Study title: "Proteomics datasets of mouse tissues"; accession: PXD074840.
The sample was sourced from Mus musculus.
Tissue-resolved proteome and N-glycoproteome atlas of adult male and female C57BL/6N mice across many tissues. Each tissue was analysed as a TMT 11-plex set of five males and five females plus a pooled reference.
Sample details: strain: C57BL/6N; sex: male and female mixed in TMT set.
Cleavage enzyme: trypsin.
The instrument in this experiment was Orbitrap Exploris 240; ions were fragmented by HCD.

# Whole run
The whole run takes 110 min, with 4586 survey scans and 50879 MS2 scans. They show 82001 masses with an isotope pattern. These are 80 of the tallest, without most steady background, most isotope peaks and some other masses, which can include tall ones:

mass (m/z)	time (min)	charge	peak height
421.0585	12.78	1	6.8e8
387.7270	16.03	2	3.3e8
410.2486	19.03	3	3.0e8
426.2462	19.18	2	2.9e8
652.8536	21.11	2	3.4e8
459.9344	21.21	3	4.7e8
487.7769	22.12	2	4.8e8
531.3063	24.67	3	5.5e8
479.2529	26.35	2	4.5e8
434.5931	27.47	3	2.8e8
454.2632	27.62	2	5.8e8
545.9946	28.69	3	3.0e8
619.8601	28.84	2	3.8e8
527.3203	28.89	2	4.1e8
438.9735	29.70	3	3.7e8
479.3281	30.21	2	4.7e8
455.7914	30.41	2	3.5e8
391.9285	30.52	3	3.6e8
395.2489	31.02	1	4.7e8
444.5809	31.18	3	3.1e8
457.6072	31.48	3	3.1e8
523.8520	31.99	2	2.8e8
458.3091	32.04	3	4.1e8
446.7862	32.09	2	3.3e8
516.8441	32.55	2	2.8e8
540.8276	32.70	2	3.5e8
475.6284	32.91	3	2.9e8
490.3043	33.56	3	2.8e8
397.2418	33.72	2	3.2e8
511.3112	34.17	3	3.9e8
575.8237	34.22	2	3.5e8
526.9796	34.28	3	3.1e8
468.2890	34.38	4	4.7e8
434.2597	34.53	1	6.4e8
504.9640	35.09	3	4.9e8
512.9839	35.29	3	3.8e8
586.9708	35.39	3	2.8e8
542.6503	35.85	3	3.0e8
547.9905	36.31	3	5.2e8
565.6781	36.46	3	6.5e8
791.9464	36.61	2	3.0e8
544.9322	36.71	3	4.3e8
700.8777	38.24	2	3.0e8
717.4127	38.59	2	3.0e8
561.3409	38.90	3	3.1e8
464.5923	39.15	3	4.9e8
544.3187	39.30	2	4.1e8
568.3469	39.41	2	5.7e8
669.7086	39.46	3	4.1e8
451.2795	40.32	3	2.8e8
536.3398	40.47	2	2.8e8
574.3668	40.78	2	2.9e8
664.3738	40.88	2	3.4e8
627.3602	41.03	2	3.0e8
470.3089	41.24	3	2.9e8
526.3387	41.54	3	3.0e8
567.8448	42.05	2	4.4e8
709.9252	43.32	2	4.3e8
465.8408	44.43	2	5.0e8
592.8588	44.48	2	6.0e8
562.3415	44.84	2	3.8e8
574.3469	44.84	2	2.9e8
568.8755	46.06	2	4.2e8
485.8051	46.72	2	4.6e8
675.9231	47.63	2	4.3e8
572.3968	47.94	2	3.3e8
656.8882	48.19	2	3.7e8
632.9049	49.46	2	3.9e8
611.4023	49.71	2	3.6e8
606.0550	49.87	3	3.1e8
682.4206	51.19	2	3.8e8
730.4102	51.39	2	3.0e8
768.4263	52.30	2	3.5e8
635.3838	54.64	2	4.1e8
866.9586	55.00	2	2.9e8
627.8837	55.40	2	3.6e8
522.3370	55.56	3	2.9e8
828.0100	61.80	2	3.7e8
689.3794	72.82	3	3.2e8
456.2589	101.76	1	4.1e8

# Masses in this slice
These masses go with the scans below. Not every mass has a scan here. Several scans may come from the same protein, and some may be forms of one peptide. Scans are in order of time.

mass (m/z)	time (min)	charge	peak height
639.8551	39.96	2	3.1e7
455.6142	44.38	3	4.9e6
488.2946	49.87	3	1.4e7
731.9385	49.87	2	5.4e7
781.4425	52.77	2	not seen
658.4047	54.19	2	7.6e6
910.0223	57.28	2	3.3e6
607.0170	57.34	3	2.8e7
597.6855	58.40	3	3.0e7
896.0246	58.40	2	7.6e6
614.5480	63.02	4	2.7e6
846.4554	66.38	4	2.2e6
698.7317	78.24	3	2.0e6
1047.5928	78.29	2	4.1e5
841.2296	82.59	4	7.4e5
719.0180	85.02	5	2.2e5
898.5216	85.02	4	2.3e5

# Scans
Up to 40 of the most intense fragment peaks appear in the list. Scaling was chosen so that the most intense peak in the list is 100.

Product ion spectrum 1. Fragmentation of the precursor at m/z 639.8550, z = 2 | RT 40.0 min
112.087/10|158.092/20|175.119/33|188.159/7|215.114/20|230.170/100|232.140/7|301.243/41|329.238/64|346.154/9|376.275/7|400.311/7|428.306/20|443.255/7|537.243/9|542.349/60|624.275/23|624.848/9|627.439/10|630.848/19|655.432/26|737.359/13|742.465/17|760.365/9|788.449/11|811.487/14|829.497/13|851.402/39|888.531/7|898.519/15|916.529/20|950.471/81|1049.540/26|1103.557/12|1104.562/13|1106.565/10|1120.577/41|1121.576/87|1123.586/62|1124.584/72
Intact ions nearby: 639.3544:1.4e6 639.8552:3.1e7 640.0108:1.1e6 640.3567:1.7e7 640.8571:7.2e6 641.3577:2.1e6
Fragment assignments: [(175.119, "y1 +R"), (232.140, "y2 +G"), (537.243, "y5 +SSM"), (624.275, "y6 +S"), (737.359, "y7 +I"), (851.402, "y8 +N"), (950.471, "y9 +V"), (329.238, "b1 +[TMT6plex]-V"), (428.306, "b2 +V"), (542.349, "b3 +N"), (655.432, "b4 +I"), (742.465, "b5 +S"), (829.497, "b6 +S"), (916.529, "b7 +S"), (158.092, "y1-NH3"), (215.114, "y2-NH3"), (346.154, "y3-NH3"), (811.487, "b6-H2O"), (898.519, "b7-H2O"), (301.243, "a1"), (400.311, "a2"), (627.439, "a4"), (888.531, "a7"), (630.848, "p-H2O²⁺"), (112.087, "imm. R-NH3"), (230.170, "whole tag")]
Plausible peptides:
1. [TMT6plex]-VVNISSSMGR (99%)

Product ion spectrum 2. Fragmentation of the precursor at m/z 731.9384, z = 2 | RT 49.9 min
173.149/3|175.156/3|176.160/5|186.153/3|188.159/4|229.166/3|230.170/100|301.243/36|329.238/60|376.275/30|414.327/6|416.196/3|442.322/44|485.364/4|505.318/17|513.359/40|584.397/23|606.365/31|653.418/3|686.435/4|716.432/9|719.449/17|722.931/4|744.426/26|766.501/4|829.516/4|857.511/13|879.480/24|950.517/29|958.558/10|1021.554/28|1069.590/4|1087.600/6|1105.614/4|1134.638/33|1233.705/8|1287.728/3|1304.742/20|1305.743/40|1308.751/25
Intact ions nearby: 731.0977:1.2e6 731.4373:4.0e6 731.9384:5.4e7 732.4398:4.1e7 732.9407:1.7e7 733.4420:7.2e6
Fragment assignments: [(376.275, "y1 +K[TMT6plex]"), (505.318, "y2 +E"), (606.365, "y3 +T"), (719.449, "y4 +L"), (879.480, "y5 +C[Carbamidomethyl]"), (950.517, "y6 +A"), (1021.554, "y7 +A"), (1134.638, "y8 +L"), (329.238, "b1 +[TMT6plex]-V"), (442.322, "b2 +L"), (513.359, "b3 +A"), (584.397, "b4 +A"), (744.426, "b5 +C[Carbamidomethyl]"), (857.511, "b6 +L"), (958.558, "b7 +T"), (1087.600, "b8 +E"), (1069.590, "b8-H2O"), (301.243, "a1"), (414.327, "a2"), (485.364, "a3"), (716.432, "a5"), (829.516, "a6"), (722.931, "p-H2O²⁺"), (416.196, "internal LAAC[Carbamidomethyl]"), (230.170, "whole tag")]
Plausible peptides:
1. [TMT6plex]-VLAAC[Carbamidomethyl]LTEK[TMT6plex] (99%)

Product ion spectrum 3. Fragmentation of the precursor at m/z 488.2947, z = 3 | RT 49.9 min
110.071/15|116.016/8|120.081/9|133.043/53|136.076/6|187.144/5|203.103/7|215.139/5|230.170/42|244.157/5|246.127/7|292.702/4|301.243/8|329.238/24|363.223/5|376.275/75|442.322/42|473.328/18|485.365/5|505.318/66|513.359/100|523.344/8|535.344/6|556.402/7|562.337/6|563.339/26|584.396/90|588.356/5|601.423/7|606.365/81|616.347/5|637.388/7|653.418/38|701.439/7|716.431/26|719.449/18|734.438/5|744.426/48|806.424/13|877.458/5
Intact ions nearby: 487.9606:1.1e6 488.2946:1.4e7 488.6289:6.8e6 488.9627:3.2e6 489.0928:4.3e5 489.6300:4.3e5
The same neutral mass as scan 2, in a different charge state and at about the same time. Recurring here: that scan's b2, b3, b4, b5, y1, y2, y3 and y4.
Fragment assignments: [(376.275, "y1 +K[TMT6plex]"), (505.318, "y2 +E"), (606.365, "y3 +T"), (719.449, "y4 +L"), (329.238, "b1 +[TMT6plex]-V"), (442.322, "b2 +L"), (513.359, "b3 +A"), (584.396, "b4 +A"), (744.426, "b5 +C[Carbamidomethyl]"), (244.157, "y2-H2O²⁺"), (588.356, "y3-H2O"), (701.439, "y4-H2O"), (301.243, "a1"), (485.365, "a3"), (556.402, "a4"), (716.431, "a5"), (187.144, "internal LT-CO"), (215.139, "internal LT"), (133.043, "imm. C(cam)"), (230.170, "whole tag")]
Plausible peptides:
1. [TMT6plex]-VLAAC[Carbamidomethyl]LTEK[TMT6plex] (99%)

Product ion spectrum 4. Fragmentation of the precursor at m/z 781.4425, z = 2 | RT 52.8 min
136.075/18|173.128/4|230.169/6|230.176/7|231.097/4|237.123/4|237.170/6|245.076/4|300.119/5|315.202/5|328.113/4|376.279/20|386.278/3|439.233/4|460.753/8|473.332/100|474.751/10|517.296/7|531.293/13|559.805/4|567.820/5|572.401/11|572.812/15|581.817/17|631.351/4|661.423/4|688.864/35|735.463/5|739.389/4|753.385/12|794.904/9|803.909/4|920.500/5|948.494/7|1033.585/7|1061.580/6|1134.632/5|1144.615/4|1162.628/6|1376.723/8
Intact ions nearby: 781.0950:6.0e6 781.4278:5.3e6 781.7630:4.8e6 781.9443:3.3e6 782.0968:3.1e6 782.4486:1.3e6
Fragment assignments: [(376.279, "y1 +K[TMT6plex]"), (661.423, "y3 +WV"), (231.097, "b2 +TE"), (300.119, "b3-H2O"), (230.169, "whole tag")]
Plausible peptides:
1. TESIVAATQWVK[TMT6plex] (30%)
2. something unlisted (70%)

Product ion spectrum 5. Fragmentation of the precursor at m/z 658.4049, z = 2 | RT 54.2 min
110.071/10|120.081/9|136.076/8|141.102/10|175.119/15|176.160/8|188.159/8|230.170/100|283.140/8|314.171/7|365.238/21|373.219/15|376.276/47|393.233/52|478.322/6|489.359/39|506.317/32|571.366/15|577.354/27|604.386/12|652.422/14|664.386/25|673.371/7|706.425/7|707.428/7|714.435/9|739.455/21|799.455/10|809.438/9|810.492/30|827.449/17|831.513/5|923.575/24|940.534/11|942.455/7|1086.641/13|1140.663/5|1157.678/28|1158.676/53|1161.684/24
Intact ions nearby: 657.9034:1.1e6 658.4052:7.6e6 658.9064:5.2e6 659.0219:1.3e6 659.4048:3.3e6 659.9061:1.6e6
Fragment assignments: [(376.276, "y1 +K[TMT6plex]"), (489.359, "y2 +L"), (652.422, "y3 +Y"), (739.455, "y4 +S"), (810.492, "y5 +A"), (923.575, "y6 +L"), (393.233, "b1 +[TMT6plex]-Y"), (506.317, "b2 +L"), (577.354, "b3 +A"), (664.386, "b4 +S"), (827.449, "b5 +Y"), (940.534, "b6 +L"), (809.438, "b5-H2O"), (365.238, "a1"), (478.322, "a2"), (799.455, "a5"), (136.076, "imm. Y"), (230.170, "whole tag")]
Plausible peptides:
1. [TMT6plex]-YLASYLK[TMT6plex] (99%)

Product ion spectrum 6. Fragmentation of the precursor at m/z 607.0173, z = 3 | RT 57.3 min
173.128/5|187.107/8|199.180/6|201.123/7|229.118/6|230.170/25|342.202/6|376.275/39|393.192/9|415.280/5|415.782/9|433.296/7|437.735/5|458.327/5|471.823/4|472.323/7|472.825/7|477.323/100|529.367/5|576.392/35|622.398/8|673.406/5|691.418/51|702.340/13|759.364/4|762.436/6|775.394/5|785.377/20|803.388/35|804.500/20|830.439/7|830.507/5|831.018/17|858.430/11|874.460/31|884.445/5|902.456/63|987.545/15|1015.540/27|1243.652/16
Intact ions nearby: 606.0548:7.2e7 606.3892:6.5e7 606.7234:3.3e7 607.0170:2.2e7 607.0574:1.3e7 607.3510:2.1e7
Fragment assignments: [(376.275, "y1 +K[TMT6plex]"), (477.323, "y2 +T"), (576.392, "y3 +V"), (691.418, "y4 +D"), (804.500, "y5 +L"), (702.340, "b6"), (803.388, "b7 +T"), (902.456, "b8 +V"), (1015.540, "b9 +I"), (1243.652, "b11 +LD"), (673.406, "y4-H2O"), (785.377, "b7-H2O"), (393.192, "b7-H2O²⁺"), (884.445, "b8-H2O"), (775.394, "a7"), (874.460, "a8"), (987.545, "a9"), (173.128, "internal TV-CO"), (201.123, "internal TV"), (229.118, "internal LD"), (342.202, "internal ILD"), (230.170, "whole tag")]
Plausible peptides:
1. TSDRLETVILDVTK[TMT6plex] (99%)

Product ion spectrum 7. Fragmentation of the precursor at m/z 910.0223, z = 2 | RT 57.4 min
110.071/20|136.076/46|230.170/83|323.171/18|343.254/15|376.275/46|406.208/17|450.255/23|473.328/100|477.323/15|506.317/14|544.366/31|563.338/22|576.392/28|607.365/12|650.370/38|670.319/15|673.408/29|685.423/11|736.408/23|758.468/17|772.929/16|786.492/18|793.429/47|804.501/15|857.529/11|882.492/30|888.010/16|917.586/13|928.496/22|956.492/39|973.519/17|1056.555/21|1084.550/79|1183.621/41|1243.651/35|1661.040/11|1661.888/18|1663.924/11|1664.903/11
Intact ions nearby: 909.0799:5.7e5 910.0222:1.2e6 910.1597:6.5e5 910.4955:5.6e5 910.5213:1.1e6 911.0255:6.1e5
Same neutral mass as scan 6, at another charge and at about the same time. Shared peaks include that scan's b11, y1, y2, y3 and y5.
Fragment assignments: [(376.275, "y1 +K[TMT6plex]"), (477.323, "y2 +T"), (576.392, "y3 +V"), (804.501, "y5 +LD"), (917.586, "y6 +I"), (758.468, "y11²⁺"), (1243.651, "b11"), (673.408, "y4-H2O"), (786.492, "y5-H2O"), (230.170, "whole tag")]
Plausible peptides:
1. TSDRLETVILDVTK[TMT6plex] (90%)

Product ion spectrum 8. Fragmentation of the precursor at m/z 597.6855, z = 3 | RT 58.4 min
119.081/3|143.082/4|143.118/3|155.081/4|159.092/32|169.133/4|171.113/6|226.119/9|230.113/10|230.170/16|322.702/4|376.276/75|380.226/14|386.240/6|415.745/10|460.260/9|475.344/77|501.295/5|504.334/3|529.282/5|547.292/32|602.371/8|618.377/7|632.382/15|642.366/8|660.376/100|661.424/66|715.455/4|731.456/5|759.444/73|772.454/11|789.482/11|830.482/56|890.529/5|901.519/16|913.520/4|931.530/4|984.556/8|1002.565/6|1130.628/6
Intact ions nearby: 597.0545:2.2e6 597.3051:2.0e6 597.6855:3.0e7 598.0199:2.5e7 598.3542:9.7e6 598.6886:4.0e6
Fragment assignments: [(376.276, "y1 +K[TMT6plex]"), (475.344, "y2 +V"), (661.424, "y3 +W"), (789.482, "y4 +Q"), (890.529, "y5 +T"), (460.260, "b2 +[TMT6plex]-TE"), (547.292, "b3 +S"), (660.376, "b4 +I"), (759.444, "b5 +V"), (830.482, "b6 +A"), (901.519, "b7 +A"), (1002.565, "b8 +T"), (1130.628, "b9 +Q"), (322.702, "y3-NH3²⁺"), (772.454, "y4-NH3"), (529.282, "b3-H2O"), (642.366, "b4-H2O"), (984.556, "b8-H2O"), (632.382, "a4"), (143.082, "internal AA"), (143.118, "internal VA-CO"), (171.113, "internal VA"), (230.113, "internal TQ"), (159.092, "imm. W"), (230.170, "whole tag")]
Plausible peptides:
1. [TMT6plex]-TESIVAATQWVK[TMT6plex] (99%)

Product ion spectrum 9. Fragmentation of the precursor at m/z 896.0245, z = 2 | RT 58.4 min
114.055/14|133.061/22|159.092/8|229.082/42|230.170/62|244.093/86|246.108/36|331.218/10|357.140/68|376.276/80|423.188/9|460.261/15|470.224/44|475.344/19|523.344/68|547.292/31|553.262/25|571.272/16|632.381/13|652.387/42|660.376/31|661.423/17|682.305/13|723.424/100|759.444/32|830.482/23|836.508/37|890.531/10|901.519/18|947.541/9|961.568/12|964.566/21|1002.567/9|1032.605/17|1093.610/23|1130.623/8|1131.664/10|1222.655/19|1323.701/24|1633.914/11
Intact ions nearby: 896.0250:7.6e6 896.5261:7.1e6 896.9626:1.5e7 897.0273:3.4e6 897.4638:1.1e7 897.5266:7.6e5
The same neutral mass as scan 8, in a different charge state and at about the same time. Recurring here: that scan's b6, b7, b8, b9, y1, y2, y3 and y5.
Fragment assignments: [(376.276, "y1 +K[TMT6plex]"), (475.344, "y2 +V"), (661.423, "y3 +W"), (890.531, "y5 +TQ"), (961.568, "y6 +A"), (1032.605, "y7 +A"), (1131.664, "y8 +V"), (331.218, "b1 +[TMT6plex]-T"), (460.261, "b2 +E"), (547.292, "b3 +S"), (660.376, "b4 +I"), (759.444, "b5 +V"), (830.482, "b6 +A"), (901.519, "b7 +A"), (1002.567, "b8 +T"), (1130.623, "b9 +Q"), (632.381, "a4"), (159.092, "imm. W"), (230.170, "whole tag")]
Plausible peptides:
1. [TMT6plex]-TESIVAATQWVK[TMT6plex] (99%)

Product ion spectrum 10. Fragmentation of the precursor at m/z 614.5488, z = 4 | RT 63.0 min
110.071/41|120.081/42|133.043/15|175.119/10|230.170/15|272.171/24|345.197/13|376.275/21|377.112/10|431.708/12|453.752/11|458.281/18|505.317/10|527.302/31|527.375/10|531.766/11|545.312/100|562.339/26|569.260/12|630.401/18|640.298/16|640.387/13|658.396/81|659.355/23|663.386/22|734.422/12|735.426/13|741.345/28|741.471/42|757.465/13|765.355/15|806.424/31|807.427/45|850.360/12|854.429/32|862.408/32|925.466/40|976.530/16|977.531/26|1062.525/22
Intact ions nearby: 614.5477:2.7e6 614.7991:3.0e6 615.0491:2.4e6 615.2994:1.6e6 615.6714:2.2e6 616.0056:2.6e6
Fragment assignments: [(175.119, "y1 +R"), (272.171, "y2 +P"), (569.260, "y4 +C[Carbamidomethyl]H"), (640.298, "y5 +A"), (741.345, "y6 +T"), (854.429, "y7 +L"), (925.466, "y8 +A"), (1062.525, "y9 +H"), (531.766, "y9²⁺"), (345.197, "b1 +[TMT6plex]-D"), (458.281, "b2 +L"), (545.312, "b3 +S"), (658.396, "b4 +L"), (757.465, "b5 +V"), (527.302, "b3-H2O"), (640.387, "b4-H2O"), (630.401, "a4"), (377.112, "internal TDC[Carbamidomethyl]"), (110.071, "imm. H"), (133.043, "imm. C(cam)"), (230.170, "whole tag")]
Plausible peptides:
1. [TMT6plex]-DLSLVTDC[Carbamidomethyl]MEHALTAC[Carbamidomethyl]HPR (99%)

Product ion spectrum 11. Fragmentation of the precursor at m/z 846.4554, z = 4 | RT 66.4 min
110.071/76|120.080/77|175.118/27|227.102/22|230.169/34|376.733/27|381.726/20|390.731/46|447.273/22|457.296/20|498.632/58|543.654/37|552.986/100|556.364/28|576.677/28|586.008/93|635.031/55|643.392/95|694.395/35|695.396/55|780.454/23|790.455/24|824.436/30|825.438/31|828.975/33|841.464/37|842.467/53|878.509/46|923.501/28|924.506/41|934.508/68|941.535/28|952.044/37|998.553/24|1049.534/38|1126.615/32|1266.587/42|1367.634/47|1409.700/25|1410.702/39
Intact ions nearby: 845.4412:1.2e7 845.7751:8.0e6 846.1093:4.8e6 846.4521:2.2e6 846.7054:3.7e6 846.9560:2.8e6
Fragment assignments: [(175.118, "y1 +R"), (790.455, "y7"), (934.508, "y9 +SG"), (1049.534, "y10 +D"), (1266.587, "y12 +GC[Carbamidomethyl]"), (1367.634, "y13 +T"), (457.296, "b2 +[TMT6plex]-QV"), (556.364, "b3 +V"), (643.392, "b4 +S"), (780.454, "b5 +H"), (390.731, "b5²⁺"), (447.273, "b6²⁺ +L"), (498.632, "b9³⁺ +QDK[TMT6plex]"), (828.975, "b10²⁺ +Y"), (552.986, "b10³⁺"), (878.509, "b11²⁺ +V"), (586.008, "b11³⁺"), (952.044, "b12²⁺ +F"), (635.031, "b12³⁺"), (381.726, "b5-H2O²⁺"), (110.071, "imm. H"), (120.080, "imm. F"), (230.169, "whole tag")]
Plausible peptides:
1. [TMT6plex]-QVVSHLQDK[TMT6plex]YVFITGC[Carbamidomethyl]DSGFGNLLAR (99%)
Probable second peptide in the scan: [TMT6plex]-TVYTFVGQPEC[Carbamidomethyl]VVEGALHAAR/3 at m/z 845.11, with b4 694.395, y7 695.396, y8 824.436, b5 841.464, y9 923.501

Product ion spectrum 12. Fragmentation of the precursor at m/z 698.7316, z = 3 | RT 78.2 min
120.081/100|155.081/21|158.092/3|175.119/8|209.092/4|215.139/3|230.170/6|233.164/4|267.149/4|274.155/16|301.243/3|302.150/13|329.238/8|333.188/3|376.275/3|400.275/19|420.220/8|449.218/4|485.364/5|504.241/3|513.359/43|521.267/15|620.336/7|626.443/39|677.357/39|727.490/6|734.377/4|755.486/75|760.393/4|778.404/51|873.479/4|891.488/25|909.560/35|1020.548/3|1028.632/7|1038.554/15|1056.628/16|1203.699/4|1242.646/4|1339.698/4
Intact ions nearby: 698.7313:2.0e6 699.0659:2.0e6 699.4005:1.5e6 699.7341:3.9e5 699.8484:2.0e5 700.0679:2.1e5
Fragment assignments: [(175.119, "y1 +R"), (333.188, "y3 +SA"), (420.220, "y4 +S"), (521.267, "y5 +T"), (620.336, "y6 +V"), (677.357, "y7 +G"), (778.404, "y8 +T"), (891.488, "y9 +L"), (1038.554, "y10 +F"), (1242.646, "y12 +GF"), (1339.698, "y13 +P"), (329.238, "b1 +[TMT6plex]-V"), (400.275, "b2 +A"), (513.359, "b3 +I"), (626.443, "b4 +I"), (755.486, "b5 +E"), (909.560, "b7 +PG"), (1056.628, "b8 +F"), (1203.699, "b9 +F"), (158.092, "y1-NH3"), (504.241, "y5-NH3"), (760.393, "y8-H2O"), (873.479, "y9-H2O"), (1020.548, "y10-H2O"), (301.243, "a1"), (485.364, "a3"), (727.490, "a5"), (1028.632, "a8"), (155.081, "internal PG"), (215.139, "internal LT"), (302.150, "internal PGF"), (449.218, "internal PGFF"), (120.081, "imm. F"), (230.170, "whole tag")]
Plausible peptides:
1. [TMT6plex]-VAIIEPGFFLTGVTSSAR (99%)

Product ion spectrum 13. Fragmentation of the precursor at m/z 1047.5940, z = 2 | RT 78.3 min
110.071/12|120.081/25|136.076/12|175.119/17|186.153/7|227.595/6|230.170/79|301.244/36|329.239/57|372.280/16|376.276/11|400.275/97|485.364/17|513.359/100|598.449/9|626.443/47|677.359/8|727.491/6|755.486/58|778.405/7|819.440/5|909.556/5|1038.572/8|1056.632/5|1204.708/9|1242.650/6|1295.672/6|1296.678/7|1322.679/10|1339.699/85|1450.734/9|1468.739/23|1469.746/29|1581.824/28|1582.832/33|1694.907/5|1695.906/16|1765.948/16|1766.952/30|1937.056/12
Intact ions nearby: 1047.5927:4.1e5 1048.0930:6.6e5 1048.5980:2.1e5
Same neutral mass as scan 12, at another charge and at about the same time. The peaks in common include that scan's b5, b7, b8, y1, y7, y8, y12 and y13.
Fragment assignments: [(175.119, "y1 +R"), (677.359, "y7"), (778.405, "y8 +T"), (1242.650, "y12"), (1339.699, "y13 +P"), (1468.739, "y14 +E"), (1581.824, "y15 +I"), (1694.907, "y16 +I"), (1765.948, "y17 +A"), (329.239, "b1 +[TMT6plex]-V"), (400.275, "b2 +A"), (513.359, "b3 +I"), (626.443, "b4 +I"), (755.486, "b5 +E"), (909.556, "b7 +PG"), (1056.632, "b8 +F"), (1322.679, "y13-NH3"), (1450.734, "y14-H2O"), (301.244, "a1"), (372.280, "a2"), (485.364, "a3"), (598.449, "a4"), (727.491, "a5"), (120.081, "imm. F"), (230.170, "whole tag"), (1469.746, "y14 isotope"), (1582.832, "y15 isotope"), (1766.952, "y17 isotope")]
Plausible peptides:
1. [TMT6plex]-VAIIEPGFFLTGVTSSAR (99%)

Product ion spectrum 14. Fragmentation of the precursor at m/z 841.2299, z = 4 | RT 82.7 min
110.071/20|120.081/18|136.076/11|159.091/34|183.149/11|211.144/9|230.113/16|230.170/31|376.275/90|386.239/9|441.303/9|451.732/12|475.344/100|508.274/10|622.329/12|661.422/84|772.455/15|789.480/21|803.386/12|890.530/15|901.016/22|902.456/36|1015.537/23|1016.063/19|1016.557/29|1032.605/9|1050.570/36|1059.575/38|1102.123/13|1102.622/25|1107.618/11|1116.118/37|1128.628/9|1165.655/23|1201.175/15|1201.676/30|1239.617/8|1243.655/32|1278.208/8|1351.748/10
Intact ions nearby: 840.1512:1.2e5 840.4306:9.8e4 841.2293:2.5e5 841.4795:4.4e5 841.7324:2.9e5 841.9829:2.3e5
Against scan 6, the neutral mass is about 1542.86 Da heavier. Recurring here: that scan's b7, b8, b9, b11 and y1.
Fragment assignments: [(376.275, "y1 +K[TMT6plex]"), (475.344, "y2 +V"), (661.422, "y3 +W"), (789.480, "y4 +Q"), (890.530, "y5 +T"), (1032.605, "y7 +AA"), (803.386, "b7"), (902.456, "b8 +V"), (451.732, "b8²⁺"), (1015.537, "b9 +I"), (508.274, "b9²⁺"), (1128.628, "b10 +L"), (1243.655, "b11 +D"), (622.329, "b11²⁺"), (901.016, "b14²⁺ +VTK[TMT6plex]"), (1016.063, "b16²⁺ +TE"), (1059.575, "b17²⁺ +S"), (1116.118, "b18²⁺ +I"), (1165.655, "b19²⁺ +V"), (1201.175, "b20²⁺ +A"), (772.455, "y4-NH3"), (1050.570, "b17-H2O²⁺"), (1278.208, "b22-H2O²⁺"), (230.113, "internal TQ"), (159.091, "imm. W"), (230.170, "whole tag"), (1016.557, "b16²⁺ isotope"), (1201.676, "b20²⁺ isotope")]
Plausible peptides:
1. TSDRLETVILDVTK[TMT6plex]TESIVAATQWVK[TMT6plex] (99%)

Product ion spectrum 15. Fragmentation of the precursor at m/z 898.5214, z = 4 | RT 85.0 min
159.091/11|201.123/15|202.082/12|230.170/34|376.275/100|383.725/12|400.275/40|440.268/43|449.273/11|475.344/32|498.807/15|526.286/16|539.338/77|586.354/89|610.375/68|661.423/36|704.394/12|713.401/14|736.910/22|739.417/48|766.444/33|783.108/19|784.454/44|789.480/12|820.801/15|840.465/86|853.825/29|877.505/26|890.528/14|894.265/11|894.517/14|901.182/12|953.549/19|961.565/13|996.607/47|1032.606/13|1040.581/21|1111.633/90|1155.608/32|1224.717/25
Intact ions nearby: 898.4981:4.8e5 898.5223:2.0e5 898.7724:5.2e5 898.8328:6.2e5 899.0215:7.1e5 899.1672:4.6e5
Relative to scan 14, this peptide measures about 229.17 Da heavier. The peaks in common include that scan's y1, y2, y3, y4, y5 and y7. Shifted by that mass, divided by the ion's charge: that scan's b11²⁺ to 736.910.
Fragment assignments: [(376.275, "y1 +K[TMT6plex]"), (475.344, "y2 +V"), (661.423, "y3 +W"), (789.480, "y4 +Q"), (890.528, "y5 +T"), (961.565, "y6 +A"), (1032.606, "y7 +A"), (736.910, "b11²⁺"), (783.108, "b17³⁺"), (820.801, "b18³⁺ +I"), (853.825, "b19³⁺ +V"), (877.505, "b20³⁺ +A"), (901.182, "b21³⁺ +A"), (784.454, "b5-H2O"), (894.265, "p-NH3⁴⁺"), (159.091, "imm. W"), (230.170, "whole tag"), (894.517, "p-NH3⁴⁺ isotope")]
Plausible peptides:
1. [TMT6plex]-TSDRLETVILDVTK[TMT6plex]TESIVAATQWVK[TMT6plex] (90%)

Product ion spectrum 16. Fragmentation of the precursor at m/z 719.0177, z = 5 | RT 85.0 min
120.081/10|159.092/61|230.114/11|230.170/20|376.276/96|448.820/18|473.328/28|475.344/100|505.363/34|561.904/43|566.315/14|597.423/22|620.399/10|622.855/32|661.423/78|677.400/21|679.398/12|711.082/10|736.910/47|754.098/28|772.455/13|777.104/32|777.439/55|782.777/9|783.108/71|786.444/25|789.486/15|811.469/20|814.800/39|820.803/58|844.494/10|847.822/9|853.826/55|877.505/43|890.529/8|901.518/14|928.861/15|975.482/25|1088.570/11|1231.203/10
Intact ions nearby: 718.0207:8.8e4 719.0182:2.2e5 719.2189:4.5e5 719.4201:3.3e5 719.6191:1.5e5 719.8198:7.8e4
The same neutral mass as scan 15, at another charge and at about the same time. Recurring here: scan 15's b18³⁺, b19³⁺, b20³⁺, y1, y2, y3, y4 and y5.
Fragment assignments: [(376.276, "y1 +K[TMT6plex]"), (475.344, "y2 +V"), (661.423, "y3 +W"), (789.486, "y4 +Q"), (890.529, "y5 +T"), (566.315, "b8²⁺"), (622.855, "b9²⁺ +I"), (679.398, "b10²⁺ +L"), (736.910, "b11²⁺ +D"), (786.444, "b12²⁺ +V"), (677.400, "b14³⁺ +TK[TMT6plex]"), (711.082, "b15³⁺ +T"), (754.098, "b16³⁺ +E"), (783.108, "b17³⁺ +S"), (820.803, "b18³⁺ +I"), (853.826, "b19³⁺ +V"), (877.505, "b20³⁺ +A"), (772.455, "y4-NH3"), (777.439, "b12-H2O²⁺"), (230.114, "internal TQ"), (159.092, "imm. W"), (230.170, "whole tag")]
Plausible peptides:
1. [TMT6plex]-TSDRLETVILDVTK[TMT6plex]TESIVAATQWVK[TMT6plex] (99%)

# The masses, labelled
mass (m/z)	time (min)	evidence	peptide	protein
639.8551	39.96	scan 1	[TMT6plex]-VVNISSSMGR	Rdh7
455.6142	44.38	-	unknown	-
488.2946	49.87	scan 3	[TMT6plex]-VLAAC[Carbamidomethyl]LTEK[TMT6plex]	Rdh7 (or a close relative)
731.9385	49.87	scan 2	[TMT6plex]-VLAAC[Carbamidomethyl]LTEK[TMT6plex]	Rdh7 (or a close relative)
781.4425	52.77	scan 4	TESIVAATQWVK[TMT6plex] (only a guess)	Rdh7 (or a close relative), if the peptide is right
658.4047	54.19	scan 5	[TMT6plex]-YLASYLK[TMT6plex]	a variant or close relative of Rdh7
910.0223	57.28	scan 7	TSDRLETVILDVTK[TMT6plex]	Rdh7 (or a close relative)
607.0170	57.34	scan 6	TSDRLETVILDVTK[TMT6plex]	Rdh7 (or a close relative)
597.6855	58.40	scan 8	[TMT6plex]-TESIVAATQWVK[TMT6plex]	Rdh7 (or a close relative)
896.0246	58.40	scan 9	[TMT6plex]-TESIVAATQWVK[TMT6plex]	Rdh7 (or a close relative)
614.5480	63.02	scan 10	[TMT6plex]-DLSLVTDC[Carbamidomethyl]MEHALTAC[Carbamidomethyl]HPR	a variant or close relative of Rdh7
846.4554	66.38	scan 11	[TMT6plex]-QVVSHLQDK[TMT6plex]YVFITGC[Carbamidomethyl]DSGFGNLLAR	Rdh7 (or a close relative)
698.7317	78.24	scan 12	[TMT6plex]-VAIIEPGFFLTGVTSSAR	a variant or close relative of Rdh7
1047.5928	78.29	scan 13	[TMT6plex]-VAIIEPGFFLTGVTSSAR	a variant or close relative of Rdh7
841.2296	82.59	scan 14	TSDRLETVILDVTK[TMT6plex]TESIVAATQWVK[TMT6plex]	Rdh7 (or a close relative)
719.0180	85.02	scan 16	[TMT6plex]-TSDRLETVILDVTK[TMT6plex]TESIVAATQWVK[TMT6plex]	Rdh7 (or a close relative)
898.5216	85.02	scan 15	[TMT6plex]-TSDRLETVILDVTK[TMT6plex]TESIVAATQWVK[TMT6plex]	Rdh7 (or a close relative)

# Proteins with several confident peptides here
- Scans 1, 2, 3, 5, 6, 7, 8, 9, 10, 11, 12, 13, 14, 15 and 16: 9 peptides of Retinol dehydrogenase 7 (Rdh7, O88451) or of its close relatives. Scan 4 may belong here too.